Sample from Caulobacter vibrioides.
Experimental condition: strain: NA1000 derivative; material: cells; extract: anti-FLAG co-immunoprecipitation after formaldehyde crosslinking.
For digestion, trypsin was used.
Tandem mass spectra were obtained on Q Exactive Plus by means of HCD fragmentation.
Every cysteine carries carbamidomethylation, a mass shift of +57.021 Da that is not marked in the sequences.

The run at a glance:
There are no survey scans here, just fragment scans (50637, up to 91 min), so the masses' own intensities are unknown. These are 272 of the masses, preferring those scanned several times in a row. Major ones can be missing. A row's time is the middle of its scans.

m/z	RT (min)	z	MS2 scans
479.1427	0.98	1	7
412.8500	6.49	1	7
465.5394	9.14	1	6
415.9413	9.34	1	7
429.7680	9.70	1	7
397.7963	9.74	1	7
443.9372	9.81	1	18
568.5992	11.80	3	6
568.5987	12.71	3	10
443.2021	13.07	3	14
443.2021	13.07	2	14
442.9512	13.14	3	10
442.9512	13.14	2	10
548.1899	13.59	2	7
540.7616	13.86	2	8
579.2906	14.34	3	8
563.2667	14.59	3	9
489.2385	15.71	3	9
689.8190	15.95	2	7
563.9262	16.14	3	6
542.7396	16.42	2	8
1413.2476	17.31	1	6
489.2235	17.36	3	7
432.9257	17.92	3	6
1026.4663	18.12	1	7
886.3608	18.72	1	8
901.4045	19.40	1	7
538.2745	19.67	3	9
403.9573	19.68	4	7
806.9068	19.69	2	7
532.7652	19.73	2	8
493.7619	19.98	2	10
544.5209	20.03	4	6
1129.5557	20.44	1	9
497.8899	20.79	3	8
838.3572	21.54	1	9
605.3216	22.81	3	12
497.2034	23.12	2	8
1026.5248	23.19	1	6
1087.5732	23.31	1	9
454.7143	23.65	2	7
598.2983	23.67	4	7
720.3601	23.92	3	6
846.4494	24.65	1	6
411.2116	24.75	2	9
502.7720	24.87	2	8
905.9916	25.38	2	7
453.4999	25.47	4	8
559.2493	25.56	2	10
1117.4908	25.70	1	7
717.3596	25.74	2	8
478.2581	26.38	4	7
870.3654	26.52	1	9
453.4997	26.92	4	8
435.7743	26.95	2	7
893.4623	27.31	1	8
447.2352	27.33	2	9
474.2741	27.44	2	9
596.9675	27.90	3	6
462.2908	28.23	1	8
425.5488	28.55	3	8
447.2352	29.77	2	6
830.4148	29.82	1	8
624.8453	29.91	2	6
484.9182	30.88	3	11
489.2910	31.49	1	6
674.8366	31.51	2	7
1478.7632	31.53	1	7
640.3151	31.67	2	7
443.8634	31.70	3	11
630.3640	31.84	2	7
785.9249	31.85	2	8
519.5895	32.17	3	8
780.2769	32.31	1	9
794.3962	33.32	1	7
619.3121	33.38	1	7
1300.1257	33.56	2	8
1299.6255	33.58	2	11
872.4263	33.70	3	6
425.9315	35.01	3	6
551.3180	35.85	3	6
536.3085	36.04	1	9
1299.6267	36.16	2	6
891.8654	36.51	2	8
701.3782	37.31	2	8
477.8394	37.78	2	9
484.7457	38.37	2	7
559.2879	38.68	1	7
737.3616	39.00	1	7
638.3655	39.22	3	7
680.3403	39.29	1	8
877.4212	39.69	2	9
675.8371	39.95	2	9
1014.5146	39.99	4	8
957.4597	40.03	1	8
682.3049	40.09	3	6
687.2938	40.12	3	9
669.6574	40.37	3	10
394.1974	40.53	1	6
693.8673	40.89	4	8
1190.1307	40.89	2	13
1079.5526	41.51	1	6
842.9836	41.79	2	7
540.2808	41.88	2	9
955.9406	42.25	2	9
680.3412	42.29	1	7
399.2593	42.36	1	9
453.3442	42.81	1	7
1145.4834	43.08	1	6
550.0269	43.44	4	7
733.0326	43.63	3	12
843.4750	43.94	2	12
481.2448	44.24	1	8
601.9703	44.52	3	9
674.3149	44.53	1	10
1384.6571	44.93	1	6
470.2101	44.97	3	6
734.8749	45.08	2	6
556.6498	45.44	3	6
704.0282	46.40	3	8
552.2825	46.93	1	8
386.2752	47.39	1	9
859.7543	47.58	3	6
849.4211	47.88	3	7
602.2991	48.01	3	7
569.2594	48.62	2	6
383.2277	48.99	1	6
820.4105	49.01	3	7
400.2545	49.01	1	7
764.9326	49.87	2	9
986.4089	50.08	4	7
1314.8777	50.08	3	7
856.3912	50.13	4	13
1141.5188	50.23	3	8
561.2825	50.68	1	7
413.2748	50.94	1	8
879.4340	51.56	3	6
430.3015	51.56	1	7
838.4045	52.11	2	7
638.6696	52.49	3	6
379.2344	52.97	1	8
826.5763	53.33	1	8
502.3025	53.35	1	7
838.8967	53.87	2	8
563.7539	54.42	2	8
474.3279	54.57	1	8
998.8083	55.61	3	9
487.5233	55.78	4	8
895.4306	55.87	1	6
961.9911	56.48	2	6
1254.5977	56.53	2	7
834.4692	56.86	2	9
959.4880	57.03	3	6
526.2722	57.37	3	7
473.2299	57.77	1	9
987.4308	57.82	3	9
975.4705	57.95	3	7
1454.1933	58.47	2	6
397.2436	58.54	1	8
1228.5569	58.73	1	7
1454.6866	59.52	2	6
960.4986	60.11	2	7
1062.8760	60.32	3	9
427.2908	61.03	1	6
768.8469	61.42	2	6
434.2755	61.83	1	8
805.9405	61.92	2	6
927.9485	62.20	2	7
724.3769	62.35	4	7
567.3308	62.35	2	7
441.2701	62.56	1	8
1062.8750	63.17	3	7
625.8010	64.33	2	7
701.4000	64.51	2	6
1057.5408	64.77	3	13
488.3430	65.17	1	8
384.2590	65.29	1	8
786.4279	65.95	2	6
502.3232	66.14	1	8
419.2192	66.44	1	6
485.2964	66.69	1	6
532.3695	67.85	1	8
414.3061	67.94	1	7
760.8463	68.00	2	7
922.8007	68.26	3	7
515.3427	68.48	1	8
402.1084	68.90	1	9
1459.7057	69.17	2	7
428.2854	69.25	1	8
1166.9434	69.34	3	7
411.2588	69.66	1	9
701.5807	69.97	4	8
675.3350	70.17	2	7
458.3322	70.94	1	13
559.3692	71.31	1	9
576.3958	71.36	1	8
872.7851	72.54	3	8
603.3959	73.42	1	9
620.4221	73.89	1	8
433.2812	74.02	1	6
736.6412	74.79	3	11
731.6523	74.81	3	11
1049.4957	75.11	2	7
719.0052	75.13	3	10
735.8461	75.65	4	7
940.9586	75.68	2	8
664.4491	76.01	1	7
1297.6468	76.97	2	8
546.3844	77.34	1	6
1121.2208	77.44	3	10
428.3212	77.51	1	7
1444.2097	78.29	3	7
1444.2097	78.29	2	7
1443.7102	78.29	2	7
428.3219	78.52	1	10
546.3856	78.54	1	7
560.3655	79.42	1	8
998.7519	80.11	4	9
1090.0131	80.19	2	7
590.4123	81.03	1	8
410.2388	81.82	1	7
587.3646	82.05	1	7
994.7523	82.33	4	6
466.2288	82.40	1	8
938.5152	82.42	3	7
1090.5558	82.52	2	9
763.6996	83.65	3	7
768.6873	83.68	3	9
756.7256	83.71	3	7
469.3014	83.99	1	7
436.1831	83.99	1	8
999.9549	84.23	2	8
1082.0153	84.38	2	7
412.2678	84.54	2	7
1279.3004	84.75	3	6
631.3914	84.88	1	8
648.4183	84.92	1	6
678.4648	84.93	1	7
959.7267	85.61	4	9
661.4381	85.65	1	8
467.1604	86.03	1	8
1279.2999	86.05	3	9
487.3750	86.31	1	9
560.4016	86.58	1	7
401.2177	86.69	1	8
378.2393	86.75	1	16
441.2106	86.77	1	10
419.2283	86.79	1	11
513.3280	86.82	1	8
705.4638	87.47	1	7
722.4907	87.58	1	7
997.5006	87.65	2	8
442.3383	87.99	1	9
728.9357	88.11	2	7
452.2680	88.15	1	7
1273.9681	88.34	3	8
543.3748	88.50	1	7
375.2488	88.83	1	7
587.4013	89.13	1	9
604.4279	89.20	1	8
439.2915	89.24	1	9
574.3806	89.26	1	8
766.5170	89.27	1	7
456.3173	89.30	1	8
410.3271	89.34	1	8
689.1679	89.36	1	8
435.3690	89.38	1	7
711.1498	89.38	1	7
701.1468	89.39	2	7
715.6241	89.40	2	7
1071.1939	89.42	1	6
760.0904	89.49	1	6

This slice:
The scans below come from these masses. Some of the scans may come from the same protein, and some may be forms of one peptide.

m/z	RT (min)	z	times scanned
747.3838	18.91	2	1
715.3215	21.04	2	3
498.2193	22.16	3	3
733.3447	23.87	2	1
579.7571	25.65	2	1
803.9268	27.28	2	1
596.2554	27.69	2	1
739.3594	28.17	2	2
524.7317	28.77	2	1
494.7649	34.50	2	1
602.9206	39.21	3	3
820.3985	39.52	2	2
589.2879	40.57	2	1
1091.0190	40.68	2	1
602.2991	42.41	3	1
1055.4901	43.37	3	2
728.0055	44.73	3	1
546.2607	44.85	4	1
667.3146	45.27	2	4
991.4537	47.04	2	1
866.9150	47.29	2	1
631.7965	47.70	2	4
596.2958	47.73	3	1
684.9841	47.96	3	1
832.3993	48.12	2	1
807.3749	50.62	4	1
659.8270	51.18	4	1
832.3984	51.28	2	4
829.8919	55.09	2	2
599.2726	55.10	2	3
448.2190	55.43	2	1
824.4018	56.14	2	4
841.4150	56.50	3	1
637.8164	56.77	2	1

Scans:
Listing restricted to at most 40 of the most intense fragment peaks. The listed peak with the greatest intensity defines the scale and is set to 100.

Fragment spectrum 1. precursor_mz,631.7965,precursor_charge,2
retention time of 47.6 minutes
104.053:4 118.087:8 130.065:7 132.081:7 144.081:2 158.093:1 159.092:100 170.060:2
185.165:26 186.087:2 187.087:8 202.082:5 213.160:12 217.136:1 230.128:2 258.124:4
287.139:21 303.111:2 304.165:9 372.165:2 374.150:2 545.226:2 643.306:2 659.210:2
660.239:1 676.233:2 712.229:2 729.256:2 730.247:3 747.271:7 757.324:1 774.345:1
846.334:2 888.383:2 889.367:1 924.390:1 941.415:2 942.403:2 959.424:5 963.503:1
Match: IVSDGNGMNAWV - 0.99
From: Lysozyme C (LYZ, P00698, Gallus gallus), a common contaminant
Identified fragments:
| m/z | ion |
|---|---|
| 104.053 | immonium M |
| 118.087 | y1 |
| 158.093 | int(NA-CO) |
| 159.092 | immonium W |
| 185.165 | a2 |
| 186.087 | int(NA) |
| 213.160 | b2 |
| 230.128 | int(AW-CO) |
| 258.124 | int(AW) |
| 303.111 | int(NGM) |
| 304.165 | y2 |
| 372.165 | int(NAW) |
| 374.150 | int(GMNA) |
| 643.306 | b7 |
| 757.324 | b8-NH3 |
| 774.345 | b8 |
| 888.383 | b9 |
| 941.415 | b10-H2O |
| 942.403 | b10-NH3 |
| 959.424 | b10 |

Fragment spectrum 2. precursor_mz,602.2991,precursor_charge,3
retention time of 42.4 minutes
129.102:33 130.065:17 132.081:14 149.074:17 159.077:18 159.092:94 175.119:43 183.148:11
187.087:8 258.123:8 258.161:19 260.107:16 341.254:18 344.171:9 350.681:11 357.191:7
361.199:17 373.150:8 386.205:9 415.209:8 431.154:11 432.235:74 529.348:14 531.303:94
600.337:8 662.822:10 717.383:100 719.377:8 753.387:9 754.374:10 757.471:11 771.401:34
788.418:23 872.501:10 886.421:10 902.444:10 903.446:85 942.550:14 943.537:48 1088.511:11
Match: KIVSDGNGMN(deam)AWVAWR - 0.99
From: Lysozyme C (LYZ, P00698, Gallus gallus), a common contaminant
Identified fragments:
| m/z | ion |
|---|---|
| 159.092 | immonium W |
| 175.119 | y1 |
| 258.123 | int(AW) |
| 341.254 | b3 |
| 344.171 | y2-NH3 |
| 350.681 | y5-NH3^2 |
| 357.191 | int(AWV) |
| 361.199 | y2 |
| 373.150 | int(N(deam)AW) |
| 386.205 | b8^2 |
| 415.209 | y3-NH3 |
| 432.235 | y3 |
| 531.303 | y4 |
| 600.337 | b6 |
| 717.383 | y5 |
| 753.387 | b8-H2O |
| 754.374 | b8-NH3 |
| 771.401 | b8 |
| 788.418 | y6 |
| 886.421 | y7-NH3 |
| 902.444 | b9 |
| 903.446 | y7 |
| 1088.511 | b11 |

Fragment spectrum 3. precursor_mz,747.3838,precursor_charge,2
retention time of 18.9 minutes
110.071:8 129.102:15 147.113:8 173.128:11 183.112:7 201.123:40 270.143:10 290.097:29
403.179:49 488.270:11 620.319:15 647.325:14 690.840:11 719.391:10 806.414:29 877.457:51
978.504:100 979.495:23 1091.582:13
Match: LSSDITASVNCAKK - 0.99
From: Lysozyme C (LYZ, P00698, Gallus gallus), a common contaminant
Identified fragments:
| m/z | ion |
|---|---|
| 129.102 | y1-H2O |
| 147.113 | y1 |
| 173.128 | a2 |
| 183.112 | b2-H2O |
| 201.123 | b2 |
| 270.143 | b3-H2O |
| 290.097 | int(SSD) |
| 403.179 | b4 |
| 620.319 | y5 |
| 647.325 | y12^2 |
| 690.840 | y13^2 |
| 719.391 | y6 |
| 806.414 | y7 |
| 877.457 | y8 |
| 978.504 | y9 |
| 1091.582 | y10 |

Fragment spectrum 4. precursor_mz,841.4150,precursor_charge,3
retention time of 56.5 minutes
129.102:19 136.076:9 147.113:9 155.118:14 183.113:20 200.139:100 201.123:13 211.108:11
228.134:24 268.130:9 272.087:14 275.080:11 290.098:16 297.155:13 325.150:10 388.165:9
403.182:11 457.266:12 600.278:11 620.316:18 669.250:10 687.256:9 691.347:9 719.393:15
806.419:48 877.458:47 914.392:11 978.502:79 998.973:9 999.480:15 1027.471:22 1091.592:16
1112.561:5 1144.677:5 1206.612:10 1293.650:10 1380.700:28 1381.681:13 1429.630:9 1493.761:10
Against scan 3, the neutral mass is about 1028.47 Da heavier. The peaks in common include that scan's y1, y5, y6, y7, y8, y9 and y10.
Match: LCNIPCSALLSSDITASVNCAKK - 0.90; LNCIPCSALLSSDITASVNCAKK - 0.10
The order of two neighbouring residues is in doubt.
From: Lysozyme C (LYZ, P00698, Gallus gallus), a common contaminant
Identified fragments (best match):
| m/z | ion |
|---|---|
| 129.102 | y1-H2O |
| 147.113 | y1 |
| 183.113 | int(LS-H2O) |
| 200.139 | int(AK) |
| 201.123 | int(LS) |
| 228.134 | int(NI) |
| 272.087 | int(SSD-H2O) |
| 275.080 | int(CN) |
| 290.098 | int(SSD) |
| 388.165 | b3 |
| 403.182 | int(LSSD) |
| 620.316 | y5 |
| 719.393 | y6 |
| 806.419 | y7 |
| 877.458 | y8 |
| 978.502 | y9 |
| 1091.592 | y10 |
| 1206.612 | y11 |
| 1293.650 | y12 |
| 1493.761 | y14 |

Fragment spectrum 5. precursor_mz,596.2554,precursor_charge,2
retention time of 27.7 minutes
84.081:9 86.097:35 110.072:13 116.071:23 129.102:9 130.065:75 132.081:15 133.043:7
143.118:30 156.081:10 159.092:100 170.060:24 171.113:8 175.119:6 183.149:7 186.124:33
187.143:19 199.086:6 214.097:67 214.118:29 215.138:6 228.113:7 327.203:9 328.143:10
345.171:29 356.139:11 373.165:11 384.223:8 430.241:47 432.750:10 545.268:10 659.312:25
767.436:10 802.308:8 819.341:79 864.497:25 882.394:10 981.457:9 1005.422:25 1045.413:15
Match: WWCNDGRTP - 0.99
From: Lysozyme C (LYZ, P00698, Gallus gallus), a common contaminant
Identified fragments:
| m/z | ion |
|---|---|
| 116.071 | y1 |
| 133.043 | immonium C(cam) |
| 159.092 | immonium W |
| 345.171 | a2 |
| 373.165 | b2 |
| 430.241 | y4 |
| 545.268 | y5 |
| 659.312 | y6 |
| 802.308 | y7-NH3 |
| 819.341 | y7 |
| 1005.422 | y8 |

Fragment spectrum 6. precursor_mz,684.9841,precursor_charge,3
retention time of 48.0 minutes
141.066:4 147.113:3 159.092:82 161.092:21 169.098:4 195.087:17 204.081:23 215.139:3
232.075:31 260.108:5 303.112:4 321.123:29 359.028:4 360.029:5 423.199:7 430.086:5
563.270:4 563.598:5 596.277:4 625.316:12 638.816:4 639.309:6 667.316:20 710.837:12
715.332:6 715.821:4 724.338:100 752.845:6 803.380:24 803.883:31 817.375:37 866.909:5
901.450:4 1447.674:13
Match: HGLDNYRGYSLGNWVCAA - 0.90
From: Lysozyme C (LYZ, P00698, Gallus gallus), a common contaminant
Identified fragments:
| m/z | ion |
|---|---|
| 159.092 | immonium W |
| 161.092 | y2 |
| 195.087 | b2 |
| 204.081 | int(CA-CO) |
| 232.075 | int(CA) |
| 260.108 | int(VC) |
| 303.112 | y3-H2O |
| 321.123 | y3 |
| 423.199 | b4 |
| 638.816 | b11^2 |
| 667.316 | b12^2 |
| 715.332 | b13-H2O^2 |
| 715.821 | b13-NH3^2 |
| 724.338 | b13^2 |
| 817.375 | b14^2 |
| 866.909 | b15^2 |
| 1447.674 | b13 |

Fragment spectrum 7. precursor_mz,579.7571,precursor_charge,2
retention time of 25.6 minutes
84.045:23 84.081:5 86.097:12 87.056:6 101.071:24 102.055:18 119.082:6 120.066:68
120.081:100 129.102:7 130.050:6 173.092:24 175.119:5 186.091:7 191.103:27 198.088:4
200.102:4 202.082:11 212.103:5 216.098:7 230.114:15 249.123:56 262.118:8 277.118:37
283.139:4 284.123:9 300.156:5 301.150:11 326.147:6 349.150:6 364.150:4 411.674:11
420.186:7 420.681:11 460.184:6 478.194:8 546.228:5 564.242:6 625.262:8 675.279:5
Match: FESNFNTQAT - 0.99
From: Lysozyme C (LYZ, P00698, Gallus gallus), a common contaminant
Identified fragments:
| m/z | ion |
|---|---|
| 84.045 | immonium E-H2O |
| 87.056 | immonium N |
| 101.071 | immonium Q |
| 102.055 | y1-H2O |
| 120.066 | y1 |
| 120.081 | immonium F |
| 173.092 | y2-H2O |
| 191.103 | y2 |
| 198.088 | int(NT-H2O) |
| 200.102 | int(QA) |
| 202.082 | int(SN) |
| 212.103 | int(TQ-H2O) |
| 216.098 | int(NT) |
| 230.114 | int(TQ) |
| 249.123 | a2 |
| 262.118 | int(NF) |
| 277.118 | b2 |
| 301.150 | y3-H2O |
| 349.150 | int(SNF) |
| 364.150 | b3 |
| 460.184 | b4-H2O |
| 478.194 | b4 |
| 625.262 | b5 |

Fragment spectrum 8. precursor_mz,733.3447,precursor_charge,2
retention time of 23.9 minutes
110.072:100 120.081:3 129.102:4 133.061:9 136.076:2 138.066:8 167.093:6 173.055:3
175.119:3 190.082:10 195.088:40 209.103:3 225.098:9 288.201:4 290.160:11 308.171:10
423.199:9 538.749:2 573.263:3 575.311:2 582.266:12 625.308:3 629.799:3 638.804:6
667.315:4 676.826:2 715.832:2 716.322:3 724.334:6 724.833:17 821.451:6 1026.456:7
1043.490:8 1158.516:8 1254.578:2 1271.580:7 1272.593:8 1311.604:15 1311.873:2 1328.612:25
Relative to scan 6, the neutral mass is about 587.26 Da lighter. Shared peaks include that scan's b2, b4, b11^2 and b12^2.
Match: HGLDNYRGYSLGN - 0.99
From: Lysozyme C (LYZ, P00698, Gallus gallus), a common contaminant
Identified fragments:
| m/z | ion |
|---|---|
| 110.072 | immonium H |
| 133.061 | y1 |
| 136.076 | immonium Y |
| 167.093 | a2 |
| 173.055 | y2-NH3 |
| 190.082 | y2 |
| 195.088 | b2 |
| 290.160 | b3-H2O |
| 308.171 | b3 |
| 423.199 | b4 |
| 538.749 | b9^2 |
| 573.263 | b10-H2O^2 |
| 582.266 | b10^2 |
| 629.799 | b11-H2O^2 |
| 638.804 | b11^2 |
| 667.315 | b12^2 |
| 724.334 | precursor-H2O^2 |
| 724.833 | precursor-NH3^2 |
| 1026.456 | y9-NH3 |
| 1043.490 | y9 |
| 1158.516 | y10 |
| 1254.578 | y11-NH3 |
| 1311.604 | y12-NH3 |
| 1328.612 | y12 |

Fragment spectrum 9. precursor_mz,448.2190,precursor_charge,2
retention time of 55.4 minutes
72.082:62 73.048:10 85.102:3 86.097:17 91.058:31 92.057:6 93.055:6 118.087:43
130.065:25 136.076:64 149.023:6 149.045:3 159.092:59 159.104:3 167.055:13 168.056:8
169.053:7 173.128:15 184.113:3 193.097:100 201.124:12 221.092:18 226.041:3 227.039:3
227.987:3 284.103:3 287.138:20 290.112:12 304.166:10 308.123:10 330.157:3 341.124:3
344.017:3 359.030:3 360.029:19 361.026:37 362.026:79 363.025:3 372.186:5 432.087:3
Match: GYSLGNWV - 0.90
From: Lysozyme C (LYZ, P00698, Gallus gallus), a common contaminant
Identified fragments:
| m/z | ion |
|---|---|
| 72.082 | immonium V |
| 86.097 | immonium L/I |
| 118.087 | y1 |
| 136.076 | immonium Y |
| 159.092 | immonium W |
| 173.128 | int(SL-CO) |
| 193.097 | a2 |
| 201.124 | int(SL) |
| 221.092 | b2 |
| 290.112 | b3-H2O |
| 304.166 | y2 |
| 308.123 | b3 |
| 372.186 | int(SLGN) |

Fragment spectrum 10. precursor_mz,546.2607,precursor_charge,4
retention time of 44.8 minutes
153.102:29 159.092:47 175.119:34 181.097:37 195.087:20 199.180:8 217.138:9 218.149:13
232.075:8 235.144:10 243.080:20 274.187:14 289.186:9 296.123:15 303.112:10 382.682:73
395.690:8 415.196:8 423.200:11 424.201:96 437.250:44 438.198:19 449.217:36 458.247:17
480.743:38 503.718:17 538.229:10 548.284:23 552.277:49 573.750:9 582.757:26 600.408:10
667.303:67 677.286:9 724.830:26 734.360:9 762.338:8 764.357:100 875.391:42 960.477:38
Match: HGLDN(deam)YRGYSLGNWVCAAK - 0.95
From: Lysozyme C (LYZ, P00698, Gallus gallus), a common contaminant
Identified fragments:
| m/z | ion |
|---|---|
| 159.092 | immonium W |
| 195.087 | b2 |
| 218.149 | y2 |
| 289.186 | y3 |
| 303.112 | int(CAA) |
| 423.200 | b4 |
| 449.217 | y4 |
| 538.229 | b5 |
| 548.284 | y5 |
| 573.750 | b10-H2O^2 |
| 582.757 | b10^2 |
| 724.830 | b13^2 |
| 734.360 | y6 |

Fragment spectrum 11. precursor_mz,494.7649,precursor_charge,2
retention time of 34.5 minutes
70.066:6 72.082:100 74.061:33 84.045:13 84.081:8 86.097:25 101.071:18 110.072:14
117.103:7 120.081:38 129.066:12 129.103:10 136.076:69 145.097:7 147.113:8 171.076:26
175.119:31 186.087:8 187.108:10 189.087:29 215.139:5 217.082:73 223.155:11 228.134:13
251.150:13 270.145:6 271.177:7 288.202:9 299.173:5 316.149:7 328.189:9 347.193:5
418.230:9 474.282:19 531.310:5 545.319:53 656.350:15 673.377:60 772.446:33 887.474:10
Match: TDVQAWIR - 0.99
From: Lysozyme C (LYZ, P00698, Gallus gallus), a common contaminant
Identified fragments:
| m/z | ion |
|---|---|
| 72.082 | immonium V |
| 74.061 | a1 |
| 84.045 | immonium Q-NH3 |
| 86.097 | immonium L/I |
| 101.071 | immonium Q |
| 175.119 | y1 |
| 189.087 | a2 |
| 217.082 | b2 |
| 228.134 | int(VQ) |
| 271.177 | y2-NH3 |
| 288.202 | y2 |
| 299.173 | int(VQA) |
| 316.149 | b3 |
| 474.282 | y3 |
| 545.319 | y4 |
| 656.350 | y5-NH3 |
| 673.377 | y5 |
| 772.446 | y6 |
| 887.474 | y7 |

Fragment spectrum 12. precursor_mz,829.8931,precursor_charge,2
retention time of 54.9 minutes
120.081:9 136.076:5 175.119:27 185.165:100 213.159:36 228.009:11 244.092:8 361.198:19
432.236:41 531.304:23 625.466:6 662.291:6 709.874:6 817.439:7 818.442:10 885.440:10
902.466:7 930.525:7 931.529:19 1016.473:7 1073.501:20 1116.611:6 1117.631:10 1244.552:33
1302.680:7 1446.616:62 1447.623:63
Compared with scan 2, this peptide measures about 146.10 Da lighter. The peaks in common include scan 2's y1, y2, y3 and y4.
Match: IVSDGNGMN(-nh3)AWVAWR - 0.65; something else - 0.35
From: Lysozyme C (LYZ, P00698, Gallus gallus), a common contaminant, if the peptide is right
Identified fragments:
| m/z | ion |
|---|---|
| 175.119 | y1 |
| 185.165 | a2 |
| 213.159 | b2 |
| 361.198 | y2 |
| 432.236 | y3 |
| 531.304 | y4 |
| 885.440 | y7 |
| 1016.473 | y8 |
| 1073.501 | y9 |
| 1244.552 | y11 |
| 1446.616 | y13 |
| 1447.623 | y13+i |

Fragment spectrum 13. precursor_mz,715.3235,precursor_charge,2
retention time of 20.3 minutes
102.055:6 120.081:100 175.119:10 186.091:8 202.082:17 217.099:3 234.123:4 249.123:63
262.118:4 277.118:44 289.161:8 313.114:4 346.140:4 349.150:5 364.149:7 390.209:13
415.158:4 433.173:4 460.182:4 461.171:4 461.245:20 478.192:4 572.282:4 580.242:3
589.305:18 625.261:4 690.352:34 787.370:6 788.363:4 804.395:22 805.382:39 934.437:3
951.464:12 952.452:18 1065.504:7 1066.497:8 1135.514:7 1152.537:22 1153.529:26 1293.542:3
Match: FESNFNTQATNR as its M+1 isotope - 0.65; FESNFN(deam)TQATNR - 0.25
Either deamidation, or the instrument picked a heavier isotope.
From: Lysozyme C (LYZ, P00698, Gallus gallus), a common contaminant
Identified fragments (best match):
| m/z | ion |
|---|---|
| 102.055 | immonium E |
| 120.081 | immonium F |
| 175.119 | y1 |
| 202.082 | int(SN) |
| 234.123 | int(NF-CO) |
| 249.123 | a2 |
| 262.118 | int(NF) |
| 277.118 | b2 |
| 289.161 | y2 |
| 346.140 | b3-H2O |
| 349.150 | int(SNF) |
| 364.149 | b3 |
| 390.209 | y3 |
| 460.182 | b4-H2O |
| 461.245 | y4 |
| 478.192 | b4 |
| 572.282 | y5-NH3 |
| 589.305 | y5 |
| 625.261 | b5 |
| 690.352 | y6 |
| 787.370 | y7-NH3 |
| 804.395 | y7 |
| 934.437 | y8-NH3 |
| 951.464 | y8 |
| 1065.504 | y9 |
| 1135.514 | y10-NH3 |
| 1152.537 | y10 |

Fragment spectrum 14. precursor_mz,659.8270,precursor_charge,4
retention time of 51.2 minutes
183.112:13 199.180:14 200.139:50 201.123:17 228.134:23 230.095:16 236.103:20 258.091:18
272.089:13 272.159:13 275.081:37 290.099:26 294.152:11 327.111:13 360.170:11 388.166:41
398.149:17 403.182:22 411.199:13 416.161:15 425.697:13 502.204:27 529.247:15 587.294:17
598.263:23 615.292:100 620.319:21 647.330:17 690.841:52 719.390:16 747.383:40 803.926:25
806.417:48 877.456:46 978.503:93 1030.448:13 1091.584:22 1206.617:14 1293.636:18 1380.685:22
Relative to scan 4, the neutral mass is about 114.06 Da heavier. Recurring here: that scan's y5, y6, y7, y8, y9, y10, y11 and y12.
Match: NLCNIPCSALLSSDITASVNCAKK - 0.99
From: Lysozyme C (LYZ, P00698, Gallus gallus), a common contaminant
Identified fragments:
| m/z | ion |
|---|---|
| 183.112 | int(LS-H2O) |
| 200.139 | a2 |
| 201.123 | int(LS) |
| 228.134 | b2 |
| 230.095 | int(PC-CO) |
| 258.091 | int(PC) |
| 272.089 | int(SSD-H2O) |
| 272.159 | int(SAL) |
| 275.081 | int(CN) |
| 290.099 | int(SSD) |
| 360.170 | a3 |
| 388.166 | b3 |
| 403.182 | int(LSSD) |
| 416.161 | int(PCSA) |
| 502.204 | b4 |
| 529.247 | int(PCSAL) |
| 587.294 | a5 |
| 598.263 | b5-NH3 |
| 615.292 | b5 |
| 620.319 | y5 |
| 647.330 | y12^2 |
| 690.841 | y13^2 |
| 719.390 | y6 |
| 747.383 | y14^2 |
| 803.926 | y15^2 |
| 806.417 | y7 |
| 877.456 | y8 |
| 978.503 | y9 |
| 1030.448 | b9 |
| 1091.584 | y10 |
| 1206.617 | y11 |
| 1293.636 | y12 |
| 1380.685 | y13 |

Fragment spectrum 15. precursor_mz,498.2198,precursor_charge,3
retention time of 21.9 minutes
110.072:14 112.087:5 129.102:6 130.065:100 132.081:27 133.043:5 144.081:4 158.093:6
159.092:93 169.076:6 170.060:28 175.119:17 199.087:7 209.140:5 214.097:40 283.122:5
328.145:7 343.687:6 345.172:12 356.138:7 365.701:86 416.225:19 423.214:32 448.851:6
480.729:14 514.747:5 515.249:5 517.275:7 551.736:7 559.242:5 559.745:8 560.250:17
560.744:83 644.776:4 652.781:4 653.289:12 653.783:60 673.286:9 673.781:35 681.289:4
Match: WWCN(deam)DGRTPGSR - 0.99
From: Lysozyme C (LYZ, P00698, Gallus gallus), a common contaminant
Identified fragments:
| m/z | ion |
|---|---|
| 112.087 | immonium R-NH3 |
| 133.043 | immonium C(cam) |
| 158.093 | y1-NH3 |
| 159.092 | immonium W |
| 175.119 | y1 |
| 345.172 | a2 |
| 365.701 | y7^2 |
| 416.225 | y4 |
| 423.214 | y8^2 |
| 480.729 | y9^2 |
| 517.275 | y5 |
| 551.736 | y10-H2O^2 |
| 560.744 | y10^2 |
| 644.776 | y11-H2O^2 |
| 653.783 | y11^2 |

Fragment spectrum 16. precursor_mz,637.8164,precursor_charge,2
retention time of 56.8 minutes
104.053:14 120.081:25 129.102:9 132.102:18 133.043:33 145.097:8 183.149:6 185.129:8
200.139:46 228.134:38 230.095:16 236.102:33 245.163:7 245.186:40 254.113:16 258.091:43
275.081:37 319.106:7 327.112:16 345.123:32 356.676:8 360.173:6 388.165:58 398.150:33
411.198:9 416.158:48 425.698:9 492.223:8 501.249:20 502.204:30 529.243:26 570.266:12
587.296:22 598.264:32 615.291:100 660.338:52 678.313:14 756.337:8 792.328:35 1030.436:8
Compared with scan 14, this peptide measures about 1361.66 Da lighter. Shared peaks include that scan's b2, b3, b4, b5 and b9.
Match: NLCNIPCSALL - 0.99
From: Lysozyme C (LYZ, P00698, Gallus gallus), a common contaminant
Identified fragments:
| m/z | ion |
|---|---|
| 132.102 | y1 |
| 133.043 | immonium C(cam) |
| 185.129 | int(AL) |
| 200.139 | a2 |
| 228.134 | b2 |
| 230.095 | int(PC-CO) |
| 245.186 | y2 |
| 258.091 | int(PC) |
| 275.081 | int(CN) |
| 319.106 | int(CSA) |
| 327.112 | int(PCS-H2O) |
| 345.123 | int(PCS) |
| 360.173 | a3 |
| 388.165 | b3 |
| 416.158 | int(PCSA) |
| 501.249 | int(LCNI) |
| 502.204 | b4 |
| 529.243 | int(PCSAL) |
| 587.296 | a5 |
| 598.264 | b5-NH3 |
| 615.291 | b5 |
| 660.338 | y6 |
| 1030.436 | b9 |

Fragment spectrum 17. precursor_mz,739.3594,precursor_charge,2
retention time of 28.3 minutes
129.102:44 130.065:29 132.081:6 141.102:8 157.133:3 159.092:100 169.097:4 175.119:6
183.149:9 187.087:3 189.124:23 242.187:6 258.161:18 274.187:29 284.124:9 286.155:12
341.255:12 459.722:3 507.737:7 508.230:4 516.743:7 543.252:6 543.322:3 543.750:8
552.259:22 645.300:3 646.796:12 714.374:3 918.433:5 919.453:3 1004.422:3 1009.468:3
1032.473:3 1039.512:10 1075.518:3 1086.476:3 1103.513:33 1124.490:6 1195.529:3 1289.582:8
Match: KIVSDGNGM(ox)NAWVA - 0.99
From: Lysozyme C (LYZ, P00698, Gallus gallus), a common contaminant
Identified fragments:
| m/z | ion |
|---|---|
| 159.092 | immonium W |
| 189.124 | y2 |
| 242.187 | b2 |
| 258.161 | int(WV-CO) |
| 286.155 | int(WV) |
| 341.255 | b3 |
| 459.722 | b9^2 |
| 507.737 | b10-H2O^2 |
| 508.230 | b10-NH3^2 |
| 516.743 | b10^2 |
| 543.252 | y5-NH3 |
| 543.750 | b11-NH3^2 |
| 552.259 | b11^2 |
| 645.300 | b12^2 |
| 714.374 | b7 |
| 918.433 | b9 |
| 1032.473 | b10 |
| 1039.512 | b11-CH4SO |
| 1075.518 | a11 |
| 1086.476 | b11-NH3 |
| 1103.513 | b11 |
| 1289.582 | b12 |

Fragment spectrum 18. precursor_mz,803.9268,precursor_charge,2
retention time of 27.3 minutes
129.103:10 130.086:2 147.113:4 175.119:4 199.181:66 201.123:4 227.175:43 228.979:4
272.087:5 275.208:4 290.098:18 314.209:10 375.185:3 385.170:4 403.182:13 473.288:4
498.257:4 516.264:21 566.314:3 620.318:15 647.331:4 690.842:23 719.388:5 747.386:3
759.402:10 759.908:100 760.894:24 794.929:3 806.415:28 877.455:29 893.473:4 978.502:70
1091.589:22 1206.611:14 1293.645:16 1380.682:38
Compared with scan 3, this peptide measures about 113.09 Da heavier. The peaks in common include that scan's y5, y6, y7, y8, y9, y10, y12^2 and y13^2. Shifted by that mass: scan 3's b2 to 314.209 (b3 here), b4 to 516.264 (b5 here).
Match: LLSSDITASVNCAKK - 0.99
From: Lysozyme C (LYZ, P00698, Gallus gallus), a common contaminant
Identified fragments:
| m/z | ion |
|---|---|
| 129.103 | y1-H2O |
| 130.086 | y1-NH3 |
| 147.113 | y1 |
| 199.181 | a2 |
| 201.123 | int(LS) |
| 227.175 | b2 |
| 272.087 | int(SSD-H2O) |
| 275.208 | y2 |
| 290.098 | int(SSD) |
| 314.209 | b3 |
| 403.182 | int(LSSD) |
| 498.257 | b5-H2O |
| 516.264 | b5 |
| 620.318 | y5 |
| 647.331 | y12^2 |
| 690.842 | y13^2 |
| 719.388 | y6 |
| 747.386 | y14^2 |
| 794.929 | precursor-H2O^2 |
| 806.415 | y7 |
| 877.455 | y8 |
| 978.502 | y9 |
| 1091.589 | y10 |
| 1206.611 | y11 |
| 1293.645 | y12 |
| 1380.682 | y13 |

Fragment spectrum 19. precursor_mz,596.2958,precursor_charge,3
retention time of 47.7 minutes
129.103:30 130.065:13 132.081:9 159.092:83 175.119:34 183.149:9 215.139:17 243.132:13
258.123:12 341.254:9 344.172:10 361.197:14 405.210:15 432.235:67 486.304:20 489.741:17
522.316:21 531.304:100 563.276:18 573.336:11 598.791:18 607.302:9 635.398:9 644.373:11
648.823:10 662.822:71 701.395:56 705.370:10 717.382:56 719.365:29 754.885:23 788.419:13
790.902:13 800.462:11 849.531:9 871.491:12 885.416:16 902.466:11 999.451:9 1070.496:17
Relative to scan 2, this peptide measures about 18.01 Da lighter. Recurring here: scan 2's b3, y1, y2, y3, y4, y5 and y6. Shifted by that mass: that scan's b11 to 1070.496.
Match: KIVSDGN(-nh3)GMNAWVAWR - 0.65; something else - 0.35
From: Lysozyme C (LYZ, P00698, Gallus gallus), a common contaminant, if the peptide is right
Identified fragments:
| m/z | ion |
|---|---|
| 159.092 | immonium W |
| 175.119 | y1 |
| 258.123 | int(AW) |
| 341.254 | b3 |
| 344.172 | y2-NH3 |
| 361.197 | y2 |
| 432.235 | y3 |
| 531.304 | y4 |
| 717.382 | y5 |
| 788.419 | y6 |
| 885.416 | b9 |
| 902.466 | y7 |
| 999.451 | b10 |
| 1070.496 | b11 |

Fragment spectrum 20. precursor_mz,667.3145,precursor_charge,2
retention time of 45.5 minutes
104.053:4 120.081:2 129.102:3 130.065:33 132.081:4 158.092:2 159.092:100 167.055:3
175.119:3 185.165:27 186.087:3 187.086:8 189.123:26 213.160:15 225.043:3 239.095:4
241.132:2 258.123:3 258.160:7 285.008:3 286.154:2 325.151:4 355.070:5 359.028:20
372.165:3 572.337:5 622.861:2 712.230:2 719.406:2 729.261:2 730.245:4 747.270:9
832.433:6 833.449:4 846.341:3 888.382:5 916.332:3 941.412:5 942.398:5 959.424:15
Relative to scan 1, the neutral mass is about 71.04 Da heavier. Recurring here: that scan's b2, b9 and b10. Shifted by that mass: scan 1's y1 to 189.123 (y2 here).
Match: IVSDGNGMNAWVA - 0.75; something else - 0.25
From: Lysozyme C (LYZ, P00698, Gallus gallus), a common contaminant, if the peptide is right
Identified fragments:
| m/z | ion |
|---|---|
| 104.053 | immonium M |
| 158.092 | int(NA-CO) |
| 159.092 | immonium W |
| 185.165 | a2 |
| 186.087 | int(NA) |
| 189.123 | y2 |
| 213.160 | b2 |
| 258.123 | int(AW) |
| 258.160 | int(WV-CO) |
| 286.154 | int(WV) |
| 372.165 | int(NAW) |
| 888.382 | b9 |
| 941.412 | b10-H2O |
| 942.398 | b10-NH3 |
| 959.424 | b10 |

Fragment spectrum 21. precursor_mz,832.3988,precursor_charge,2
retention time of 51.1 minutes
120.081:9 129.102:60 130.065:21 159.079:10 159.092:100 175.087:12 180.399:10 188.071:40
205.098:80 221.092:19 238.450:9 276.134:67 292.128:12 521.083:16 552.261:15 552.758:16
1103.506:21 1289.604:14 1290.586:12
Compared with scan 17, the neutral mass is about 186.08 Da heavier. Recurring here: that scan's b11, b11^2 and b12.
Match: KIVSDGNGM(ox)NAWVAW - 0.90
From: Lysozyme C (LYZ, P00698, Gallus gallus), a common contaminant
Identified fragments:
| m/z | ion |
|---|---|
| 159.092 | immonium W |
| 205.098 | y1 |
| 276.134 | y2 |
| 552.261 | b11^2 |
| 552.758 | b11^2+i |
| 1103.506 | b11 |
| 1289.604 | b12 |

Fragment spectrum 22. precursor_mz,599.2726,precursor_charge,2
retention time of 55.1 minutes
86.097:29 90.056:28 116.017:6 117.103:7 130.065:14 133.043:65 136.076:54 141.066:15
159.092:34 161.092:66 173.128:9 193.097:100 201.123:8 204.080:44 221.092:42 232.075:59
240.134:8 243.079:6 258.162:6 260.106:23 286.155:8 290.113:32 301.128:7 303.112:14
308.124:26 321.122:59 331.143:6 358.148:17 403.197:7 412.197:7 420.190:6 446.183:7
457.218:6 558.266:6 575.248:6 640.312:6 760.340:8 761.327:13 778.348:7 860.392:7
Relative to scan 9, the neutral mass is about 302.11 Da heavier. Recurring here: scan 9's b2 and b3. Moved by the same mass: that scan's y1 to 420.190 (y4 here).
Match: GYSLGNWVCAA - 0.99
From: Lysozyme C (LYZ, P00698, Gallus gallus), a common contaminant
Identified fragments:
| m/z | ion |
|---|---|
| 86.097 | immonium L/I |
| 90.056 | y1 |
| 133.043 | immonium C(cam) |
| 136.076 | immonium Y |
| 159.092 | immonium W |
| 161.092 | y2 |
| 173.128 | int(SL-CO) |
| 193.097 | a2 |
| 201.123 | int(SL) |
| 204.080 | int(CA-CO) |
| 221.092 | b2 |
| 232.075 | int(CA) |
| 258.162 | int(WV-CO) |
| 260.106 | int(VC) |
| 286.155 | int(WV) |
| 290.113 | b3-H2O |
| 301.128 | int(NW) |
| 303.112 | y3-H2O |
| 308.124 | b3 |
| 321.122 | y3 |
| 331.143 | int(VCA) |
| 358.148 | int(GNW) |
| 403.197 | b4-H2O |
| 420.190 | y4 |
| 446.183 | int(WVC) |
| 457.218 | int(GNWV) |
| 575.248 | b6-NH3 |
| 760.340 | b7-H2O |
| 761.327 | b7-NH3 |
| 778.348 | b7 |
| 860.392 | b8-NH3 |

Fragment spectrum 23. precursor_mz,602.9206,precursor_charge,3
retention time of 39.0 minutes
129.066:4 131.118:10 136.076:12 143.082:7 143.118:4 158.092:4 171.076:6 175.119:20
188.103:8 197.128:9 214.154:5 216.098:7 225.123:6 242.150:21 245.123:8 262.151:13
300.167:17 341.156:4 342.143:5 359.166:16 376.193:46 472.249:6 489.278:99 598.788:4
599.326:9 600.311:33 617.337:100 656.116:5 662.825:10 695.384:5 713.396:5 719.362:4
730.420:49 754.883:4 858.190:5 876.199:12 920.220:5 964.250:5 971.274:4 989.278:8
Match: NTDGSTDYGILQINSR, carrying an iron(III) ion in place of three protons (+52.911 Da) at an undetermined site - 0.90
From: Lysozyme C (LYZ, P00698, Gallus gallus), a common contaminant
Identified fragments:
| m/z | ion |
|---|---|
| 136.076 | immonium Y |
| 158.092 | y1-NH3 |
| 175.119 | y1 |
| 188.103 | a2 |
| 214.154 | int(LQ-CO) |
| 216.098 | b2 |
| 242.150 | int(LQ) |
| 245.123 | y2-NH3 |
| 262.151 | y2 |
| 300.167 | y5-H2O^2 |
| 359.166 | y3-NH3 |
| 376.193 | y3 |
| 472.249 | y4-NH3 |
| 489.278 | y4 |
| 599.326 | y5-H2O |
| 600.311 | y5-NH3 |
| 617.337 | y5 |
| 713.396 | y6-NH3 |
| 730.420 | y6 |
| 964.250 | b9 |

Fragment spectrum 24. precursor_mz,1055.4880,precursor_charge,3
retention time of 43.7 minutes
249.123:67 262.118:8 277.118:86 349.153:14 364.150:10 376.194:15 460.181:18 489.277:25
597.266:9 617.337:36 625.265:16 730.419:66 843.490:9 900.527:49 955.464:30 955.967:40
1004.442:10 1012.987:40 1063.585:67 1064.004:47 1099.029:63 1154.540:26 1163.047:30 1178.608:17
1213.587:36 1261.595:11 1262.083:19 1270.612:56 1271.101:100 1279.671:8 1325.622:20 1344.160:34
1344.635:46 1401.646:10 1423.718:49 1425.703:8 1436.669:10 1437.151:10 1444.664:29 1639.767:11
Against scan 7, this peptide measures about 2005.94 Da heavier. Shared peaks include that scan's b2, b3 and b5.
Match: FESNFNTQATN(deam)RNTDGSTDYGILQINSR - 0.80; FESNFNTQATNRN(deam)TDGSTDYGILQINSR - 0.20
The peaks do not settle the modification site.
From: Lysozyme C (LYZ, P00698, Gallus gallus), a common contaminant
Identified fragments (best match):
| m/z | ion |
|---|---|
| 249.123 | a2 |
| 262.118 | int(NF) |
| 277.118 | b2 |
| 349.153 | int(SNF) |
| 364.150 | b3 |
| 376.194 | y3 |
| 460.181 | b4-H2O |
| 489.277 | y4 |
| 597.266 | a5 |
| 617.337 | y5 |
| 625.265 | b5 |
| 730.419 | y6 |
| 843.490 | y7 |
| 900.527 | y8 |
| 955.464 | y17^2 |
| 955.967 | y17^2+i |
| 1012.987 | y18^2 |
| 1063.585 | y9 |
| 1099.029 | y20^2 |
| 1154.540 | y21-NH3^2 |
| 1163.047 | y21^2 |
| 1178.608 | y10 |
| 1213.587 | y22^2 |
| 1261.595 | y23-H2O^2 |
| 1262.083 | y23-NH3^2 |
| 1270.612 | y23^2 |
| 1279.671 | y11 |
| 1344.160 | y24^2 |
| 1423.718 | y13 |
| 1444.664 | y26^2 |
| 1639.767 | y15 |

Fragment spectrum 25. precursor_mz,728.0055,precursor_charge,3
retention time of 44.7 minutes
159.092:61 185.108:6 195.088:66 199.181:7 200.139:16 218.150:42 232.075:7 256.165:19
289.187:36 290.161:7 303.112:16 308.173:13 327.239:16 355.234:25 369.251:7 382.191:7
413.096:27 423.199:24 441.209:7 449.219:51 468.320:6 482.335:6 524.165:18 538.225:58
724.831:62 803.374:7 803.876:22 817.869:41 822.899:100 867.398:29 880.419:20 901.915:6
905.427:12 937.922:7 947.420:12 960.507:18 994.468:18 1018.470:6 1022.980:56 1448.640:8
The same neutral mass as scan 10, at another charge and at about the same time. Shared peaks include that scan's b2, b4, b5, b13^2, y2, y3 and y4.
Match: HGLDN(deam)YRGYSLGNWVCAAK - 0.90
From: Lysozyme C (LYZ, P00698, Gallus gallus), a common contaminant
Identified fragments:
| m/z | ion |
|---|---|
| 159.092 | immonium W |
| 195.088 | b2 |
| 200.139 | y2-H2O |
| 218.150 | y2 |
| 232.075 | int(CA) |
| 289.187 | y3 |
| 290.161 | b3-H2O |
| 303.112 | int(CAA) |
| 308.173 | b3 |
| 423.199 | b4 |
| 449.219 | y4 |
| 538.225 | b5 |
| 724.831 | b13^2 |
| 817.869 | b14^2 |
| 822.899 | y14^2 |
| 867.398 | b15^2 |
| 880.419 | y15^2 |
| 905.427 | y8 |
| 937.922 | y16^2 |
| 947.420 | b16^2 |
| 994.468 | y17^2 |
| 1018.470 | b18^2 |
| 1022.980 | y18^2 |
| 1448.640 | b13 |

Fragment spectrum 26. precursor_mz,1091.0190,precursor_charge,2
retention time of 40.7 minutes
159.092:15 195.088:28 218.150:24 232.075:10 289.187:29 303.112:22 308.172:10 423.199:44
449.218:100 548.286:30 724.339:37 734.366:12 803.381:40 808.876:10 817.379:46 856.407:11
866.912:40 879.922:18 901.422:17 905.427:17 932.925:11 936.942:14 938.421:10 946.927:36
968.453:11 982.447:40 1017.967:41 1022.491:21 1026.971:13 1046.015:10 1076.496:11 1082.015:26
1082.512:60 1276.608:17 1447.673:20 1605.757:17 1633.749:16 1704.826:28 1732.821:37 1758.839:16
Relative to scan 25, this peptide measures about 0.97 Da lighter. Shared peaks include scan 25's b2, b3, b4, y2, y3, y4 and y8. Moved by the same mass, divided by the ion's charge: scan 25's b13 to 1447.673, b13^2 to 724.339, b14^2 to 817.379, b15^2 to 866.912, b16^2 to 946.927.
Match: HGLDNYRGYSLGNWVCAAK - 0.99
From: Lysozyme C (LYZ, P00698, Gallus gallus), a common contaminant
Identified fragments:
| m/z | ion |
|---|---|
| 159.092 | immonium W |
| 195.088 | b2 |
| 218.150 | y2 |
| 232.075 | int(CA) |
| 289.187 | y3 |
| 303.112 | int(CAA) |
| 308.172 | b3 |
| 423.199 | b4 |
| 449.218 | y4 |
| 548.286 | y5 |
| 724.339 | b13^2 |
| 734.366 | y6 |
| 817.379 | b14^2 |
| 856.407 | b7 |
| 866.912 | b15^2 |
| 879.922 | y15^2 |
| 905.427 | y8 |
| 938.421 | b16-NH3^2 |
| 946.927 | b16^2 |
| 982.447 | b17^2 |
| 1017.967 | b18^2 |
| 1022.491 | y18^2 |
| 1076.496 | b9 |
| 1082.015 | precursor-H2O^2 |
| 1082.512 | precursor-NH3^2 |
| 1276.608 | b11 |
| 1447.673 | b13 |
| 1605.757 | a14 |
| 1633.749 | b14 |
| 1704.826 | a15 |
| 1732.821 | b15 |
| 1758.839 | y15 |

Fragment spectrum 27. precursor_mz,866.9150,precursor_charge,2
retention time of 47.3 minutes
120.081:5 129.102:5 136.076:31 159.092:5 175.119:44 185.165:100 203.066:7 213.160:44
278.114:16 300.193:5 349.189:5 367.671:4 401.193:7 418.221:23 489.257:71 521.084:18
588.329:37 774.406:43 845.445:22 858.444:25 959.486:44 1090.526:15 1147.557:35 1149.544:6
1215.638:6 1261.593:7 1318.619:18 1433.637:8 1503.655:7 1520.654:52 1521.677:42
Match: none found

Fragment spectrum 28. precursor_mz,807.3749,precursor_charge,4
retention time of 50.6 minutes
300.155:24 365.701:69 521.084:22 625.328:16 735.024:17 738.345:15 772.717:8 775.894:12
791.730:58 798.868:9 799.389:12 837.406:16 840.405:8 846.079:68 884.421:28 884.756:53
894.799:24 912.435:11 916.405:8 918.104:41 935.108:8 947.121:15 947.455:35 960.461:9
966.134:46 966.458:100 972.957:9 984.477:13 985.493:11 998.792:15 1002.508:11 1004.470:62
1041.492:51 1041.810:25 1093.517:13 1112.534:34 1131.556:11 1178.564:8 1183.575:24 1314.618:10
Match: NTDGSTDYGILQINSRWWCNDGRTPGSR - 0.90
From: Lysozyme C (LYZ, P00698, Gallus gallus), a common contaminant
Identified fragments:
| m/z | ion |
|---|---|
| 365.701 | y7^2 |
| 735.024 | y18^3 |
| 772.717 | y19^3 |
| 791.730 | y20^3 |
| 846.079 | y21^3 |
| 884.421 | y22^3 |
| 884.756 | y22^3+i |
| 916.405 | y15-NH3^2 |
| 918.104 | y23^3 |
| 947.121 | y24^3 |
| 947.455 | y24^3+i |
| 972.957 | y16-NH3^2 |
| 1004.470 | y26^3 |
| 1093.517 | y18-NH3^2 |
| 1178.564 | y20-NH3^2 |

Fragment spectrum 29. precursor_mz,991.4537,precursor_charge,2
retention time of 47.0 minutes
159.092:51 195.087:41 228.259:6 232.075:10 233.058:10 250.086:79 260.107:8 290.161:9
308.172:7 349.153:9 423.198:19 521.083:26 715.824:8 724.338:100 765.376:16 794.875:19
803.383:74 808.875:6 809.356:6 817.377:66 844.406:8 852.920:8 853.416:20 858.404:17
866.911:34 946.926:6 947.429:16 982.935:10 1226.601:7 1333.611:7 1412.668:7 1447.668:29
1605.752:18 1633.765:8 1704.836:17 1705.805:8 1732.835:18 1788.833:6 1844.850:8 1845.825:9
Against scan 6, the neutral mass is about 71.04 Da lighter. Shared peaks include that scan's b2, b4, b13, b13^2, b14^2 and b15^2. Shifted by that mass: that scan's y3 to 250.086 (y2 here).
Match: HGLDNYRGYSLGNWVCA - 0.99
From: Lysozyme C (LYZ, P00698, Gallus gallus), a common contaminant
Identified fragments:
| m/z | ion |
|---|---|
| 159.092 | immonium W |
| 195.087 | b2 |
| 232.075 | y2-H2O |
| 250.086 | y2 |
| 260.107 | int(VC) |
| 290.161 | b3-H2O |
| 308.172 | b3 |
| 349.153 | y3 |
| 423.198 | b4 |
| 715.824 | b13-NH3^2 |
| 724.338 | b13^2 |
| 817.377 | b14^2 |
| 858.404 | b15-NH3^2 |
| 866.911 | b15^2 |
| 946.926 | b16^2 |
| 982.935 | precursor-NH3^2 |
| 1447.668 | b13 |
| 1844.850 | y16 |

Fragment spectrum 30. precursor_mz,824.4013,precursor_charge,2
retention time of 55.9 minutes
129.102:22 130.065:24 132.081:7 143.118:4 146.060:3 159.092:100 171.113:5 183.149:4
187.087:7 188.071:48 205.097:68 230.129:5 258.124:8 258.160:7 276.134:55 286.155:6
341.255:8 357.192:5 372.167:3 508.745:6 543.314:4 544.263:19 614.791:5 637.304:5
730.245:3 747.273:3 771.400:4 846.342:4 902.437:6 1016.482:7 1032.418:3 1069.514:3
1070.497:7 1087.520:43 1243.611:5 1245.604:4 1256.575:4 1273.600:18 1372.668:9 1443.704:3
Relative to scan 21, the neutral mass is about 16.00 Da lighter. Recurring here: that scan's y1 and y2. Moved by the same mass, divided by the ion's charge: scan 21's b11 to 1087.520, b11^2 to 544.263, b12 to 1273.600.
Match: KIVSDGNGMNAWVAW - 0.99
From: Lysozyme C (LYZ, P00698, Gallus gallus), a common contaminant
Identified fragments:
| m/z | ion |
|---|---|
| 143.118 | int(VA-CO) |
| 159.092 | immonium W |
| 171.113 | int(VA) |
| 187.087 | y1-H2O |
| 205.097 | y1 |
| 258.124 | y2-H2O |
| 258.160 | int(WV-CO) |
| 276.134 | y2 |
| 286.155 | int(WV) |
| 341.255 | b3 |
| 357.192 | y3-H2O |
| 372.167 | int(NAW) |
| 508.745 | b10^2 |
| 543.314 | b5 |
| 544.263 | b11^2 |
| 637.304 | b12^2 |
| 771.400 | b8 |
| 902.437 | b9 |
| 1016.482 | b10 |
| 1069.514 | b11-H2O |
| 1070.497 | b11-NH3 |
| 1087.520 | b11 |
| 1245.604 | a12 |
| 1256.575 | b12-NH3 |
| 1273.600 | b12 |
| 1372.668 | b13 |
| 1443.704 | b14 |

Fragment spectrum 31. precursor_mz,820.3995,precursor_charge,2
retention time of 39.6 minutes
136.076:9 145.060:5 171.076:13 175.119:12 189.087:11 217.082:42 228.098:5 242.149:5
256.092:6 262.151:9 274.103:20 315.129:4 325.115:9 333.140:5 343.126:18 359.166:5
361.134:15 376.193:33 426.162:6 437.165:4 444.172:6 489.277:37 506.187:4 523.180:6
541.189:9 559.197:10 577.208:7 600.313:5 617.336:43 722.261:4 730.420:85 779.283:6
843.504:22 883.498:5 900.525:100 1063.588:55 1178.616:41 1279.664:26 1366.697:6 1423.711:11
Compared with scan 23, the neutral mass is about 166.96 Da lighter. Shared peaks include scan 23's y1, y2, y3, y4, y5 and y6.
Match: TDGSTDYGILQINSR - 0.99
From: Lysozyme C (LYZ, P00698, Gallus gallus), a common contaminant
Identified fragments:
| m/z | ion |
|---|---|
| 136.076 | immonium Y |
| 145.060 | int(GS) |
| 175.119 | y1 |
| 189.087 | a2 |
| 217.082 | b2 |
| 242.149 | int(LQ) |
| 256.092 | b3-H2O |
| 262.151 | y2 |
| 274.103 | b3 |
| 333.140 | a4 |
| 343.126 | b4-H2O |
| 359.166 | y3-NH3 |
| 361.134 | b4 |
| 376.193 | y3 |
| 437.165 | int(TDYG) |
| 444.172 | b5-H2O |
| 489.277 | y4 |
| 559.197 | b6-H2O |
| 577.208 | b6 |
| 600.313 | y5-NH3 |
| 617.336 | y5 |
| 722.261 | b7-H2O |
| 730.420 | y6 |
| 779.283 | b8-H2O |
| 843.504 | y7 |
| 883.498 | y8-NH3 |
| 900.525 | y8 |
| 1063.588 | y9 |
| 1178.616 | y10 |
| 1279.664 | y11 |
| 1366.697 | y12 |
| 1423.711 | y13 |

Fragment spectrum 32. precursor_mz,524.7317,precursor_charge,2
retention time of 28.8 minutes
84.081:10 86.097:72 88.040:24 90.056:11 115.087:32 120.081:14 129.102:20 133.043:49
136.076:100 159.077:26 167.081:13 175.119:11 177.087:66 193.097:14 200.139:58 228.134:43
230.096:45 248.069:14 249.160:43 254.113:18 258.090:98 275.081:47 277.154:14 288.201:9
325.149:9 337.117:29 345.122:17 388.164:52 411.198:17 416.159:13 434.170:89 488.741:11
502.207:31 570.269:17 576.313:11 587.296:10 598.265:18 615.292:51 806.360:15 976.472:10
Compared with scan 16, this peptide measures about 226.17 Da lighter. Shared peaks include scan 16's b2, b3, b4 and b5. Shifted by that mass: that scan's y6 to 434.170 (y4 here).
Match: NLCNIPCSA - 0.99
From: Lysozyme C (LYZ, P00698, Gallus gallus), a common contaminant
Identified fragments:
| m/z | ion |
|---|---|
| 86.097 | immonium L/I |
| 90.056 | y1 |
| 133.043 | immonium C(cam) |
| 159.077 | y2-H2O |
| 177.087 | y2 |
| 200.139 | a2 |
| 228.134 | b2 |
| 230.096 | int(PC-CO) |
| 248.069 | int(CS) |
| 258.090 | int(PC) |
| 275.081 | int(CN) |
| 337.117 | y3 |
| 345.122 | int(PCS) |
| 388.164 | b3 |
| 416.159 | y4-H2O |
| 434.170 | y4 |
| 502.207 | b4 |
| 587.296 | a5 |
| 598.265 | b5-NH3 |
| 615.292 | b5 |

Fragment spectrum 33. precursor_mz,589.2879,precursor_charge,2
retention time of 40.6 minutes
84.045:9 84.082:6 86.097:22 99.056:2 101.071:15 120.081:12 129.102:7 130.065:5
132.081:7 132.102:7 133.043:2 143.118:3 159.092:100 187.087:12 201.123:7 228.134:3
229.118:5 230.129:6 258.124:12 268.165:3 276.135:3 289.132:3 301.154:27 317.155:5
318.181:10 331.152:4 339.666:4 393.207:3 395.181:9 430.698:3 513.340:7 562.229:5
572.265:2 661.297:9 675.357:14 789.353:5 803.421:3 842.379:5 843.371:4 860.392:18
Match: CKGTDVQAWI - 0.99
From: Lysozyme C (LYZ, P00698, Gallus gallus), a common contaminant
Identified fragments:
| m/z | ion |
|---|---|
| 84.045 | immonium Q-NH3 |
| 84.082 | immonium K-NH3 |
| 86.097 | immonium L/I |
| 101.071 | immonium Q |
| 132.102 | y1 |
| 133.043 | a1 |
| 159.092 | immonium W |
| 228.134 | int(VQ) |
| 230.129 | int(AW-CO) |
| 258.124 | int(AW) |
| 289.132 | b2 |
| 318.181 | y2 |
| 331.152 | b6^2 |
| 395.181 | b7^2 |
| 430.698 | b8^2 |
| 562.229 | b5 |
| 661.297 | b6 |
| 789.353 | b7 |
| 842.379 | b8-H2O |
| 843.371 | b8-NH3 |
| 860.392 | b8 |

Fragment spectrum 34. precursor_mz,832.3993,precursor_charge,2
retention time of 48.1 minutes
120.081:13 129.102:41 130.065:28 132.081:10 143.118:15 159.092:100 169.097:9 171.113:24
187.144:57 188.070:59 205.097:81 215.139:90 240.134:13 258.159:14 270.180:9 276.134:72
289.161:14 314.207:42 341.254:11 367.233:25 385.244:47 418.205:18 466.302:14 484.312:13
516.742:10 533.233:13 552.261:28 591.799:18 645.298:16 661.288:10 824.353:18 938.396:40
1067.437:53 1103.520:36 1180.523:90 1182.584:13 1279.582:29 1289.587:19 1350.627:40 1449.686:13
Same precursor as scan 21, but 3 min earlier. Shared peaks include that scan's b11, b11^2, b12, y1 and y2.
Match: KIVSDGNGM(ox)NAWVAW - 0.90
From: Lysozyme C (LYZ, P00698, Gallus gallus), a common contaminant
Identified fragments:
| m/z | ion |
|---|---|
| 159.092 | immonium W |
| 205.097 | y1 |
| 276.134 | y2 |
| 341.254 | b3 |
| 516.742 | b10^2 |
| 552.261 | b11^2 |
| 645.298 | b12^2 |
| 1103.520 | b11 |
| 1289.587 | b12 |

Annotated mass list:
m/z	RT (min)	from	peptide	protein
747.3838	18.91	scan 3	LSSDITASVNCAKK	LYZ of Gallus gallus, a contaminant
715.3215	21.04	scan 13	FESNFNTQATNR as its M+1 isotope (uncertain)	LYZ of Gallus gallus, a contaminant
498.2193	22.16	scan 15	WWCN(deam)DGRTPGSR	LYZ of Gallus gallus, a contaminant
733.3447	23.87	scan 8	HGLDNYRGYSLGN	LYZ of Gallus gallus, a contaminant
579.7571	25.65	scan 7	FESNFNTQAT	LYZ of Gallus gallus, a contaminant
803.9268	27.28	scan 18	LLSSDITASVNCAKK	LYZ of Gallus gallus, a contaminant
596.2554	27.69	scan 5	WWCNDGRTP	LYZ of Gallus gallus, a contaminant
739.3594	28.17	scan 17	KIVSDGNGM(ox)NAWVA	LYZ of Gallus gallus, a contaminant
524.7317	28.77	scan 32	NLCNIPCSA	LYZ of Gallus gallus, a contaminant
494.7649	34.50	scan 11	TDVQAWIR	LYZ of Gallus gallus, a contaminant
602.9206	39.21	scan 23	NTDGSTDYGILQINSR with an iron(III) ion in place of three protons (+52.911 Da); the site is not settled	LYZ of Gallus gallus, a contaminant
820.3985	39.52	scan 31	TDGSTDYGILQINSR	LYZ of Gallus gallus, a contaminant
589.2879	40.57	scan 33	CKGTDVQAWI	LYZ of Gallus gallus, a contaminant
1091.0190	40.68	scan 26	HGLDNYRGYSLGNWVCAAK	LYZ of Gallus gallus, a contaminant
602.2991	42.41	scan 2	KIVSDGNGMN(deam)AWVAWR	LYZ of Gallus gallus, a contaminant
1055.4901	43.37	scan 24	FESNFNTQATN(deam)RNTDGSTDYGILQINSR (site uncertain)	LYZ of Gallus gallus, a contaminant
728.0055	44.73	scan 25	HGLDN(deam)YRGYSLGNWVCAAK	LYZ of Gallus gallus, a contaminant
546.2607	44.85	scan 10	HGLDN(deam)YRGYSLGNWVCAAK	LYZ of Gallus gallus, a contaminant
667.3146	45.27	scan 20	IVSDGNGMNAWVA (uncertain)	LYZ of Gallus gallus, a contaminant, if the peptide is right
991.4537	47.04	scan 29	HGLDNYRGYSLGNWVCA	LYZ of Gallus gallus, a contaminant
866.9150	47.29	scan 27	unknown	-
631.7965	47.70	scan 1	IVSDGNGMNAWV	LYZ of Gallus gallus, a contaminant
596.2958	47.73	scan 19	KIVSDGN(-nh3)GMNAWVAWR (uncertain)	LYZ of Gallus gallus, a contaminant, if the peptide is right
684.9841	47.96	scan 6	HGLDNYRGYSLGNWVCAA	LYZ of Gallus gallus, a contaminant
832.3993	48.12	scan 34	KIVSDGNGM(ox)NAWVAW	LYZ of Gallus gallus, a contaminant
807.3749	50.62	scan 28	NTDGSTDYGILQINSRWWCNDGRTPGSR	LYZ of Gallus gallus, a contaminant
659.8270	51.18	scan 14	NLCNIPCSALLSSDITASVNCAKK	LYZ of Gallus gallus, a contaminant
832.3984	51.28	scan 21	KIVSDGNGM(ox)NAWVAW	LYZ of Gallus gallus, a contaminant
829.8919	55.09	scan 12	IVSDGNGMN(-nh3)AWVAWR (uncertain)	LYZ of Gallus gallus, a contaminant, if the peptide is right
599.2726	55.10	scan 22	GYSLGNWVCAA	LYZ of Gallus gallus, a contaminant
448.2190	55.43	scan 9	GYSLGNWV	LYZ of Gallus gallus, a contaminant
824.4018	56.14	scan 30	KIVSDGNGMNAWVAW	LYZ of Gallus gallus, a contaminant
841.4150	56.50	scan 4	LCNIPCSALLSSDITASVNCAKK	LYZ of Gallus gallus, a contaminant
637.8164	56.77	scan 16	NLCNIPCSALL	LYZ of Gallus gallus, a contaminant

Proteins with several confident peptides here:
- Scans 1, 2, 3, 4, 5, 6, 7, 8, 9, 10, 11, 13, 14, 15, 16, 17, 18, 21, 22, 23, 24, 25, 26, 28, 29, 30, 31, 32, 33 and 34: 26 peptides of Lysozyme C (LYZ, P00698, Gallus gallus), a common contaminant. These scans cover residues 33-130 and 133-143 of its 147 residues. Scans 12, 19 and 20 may belong here too.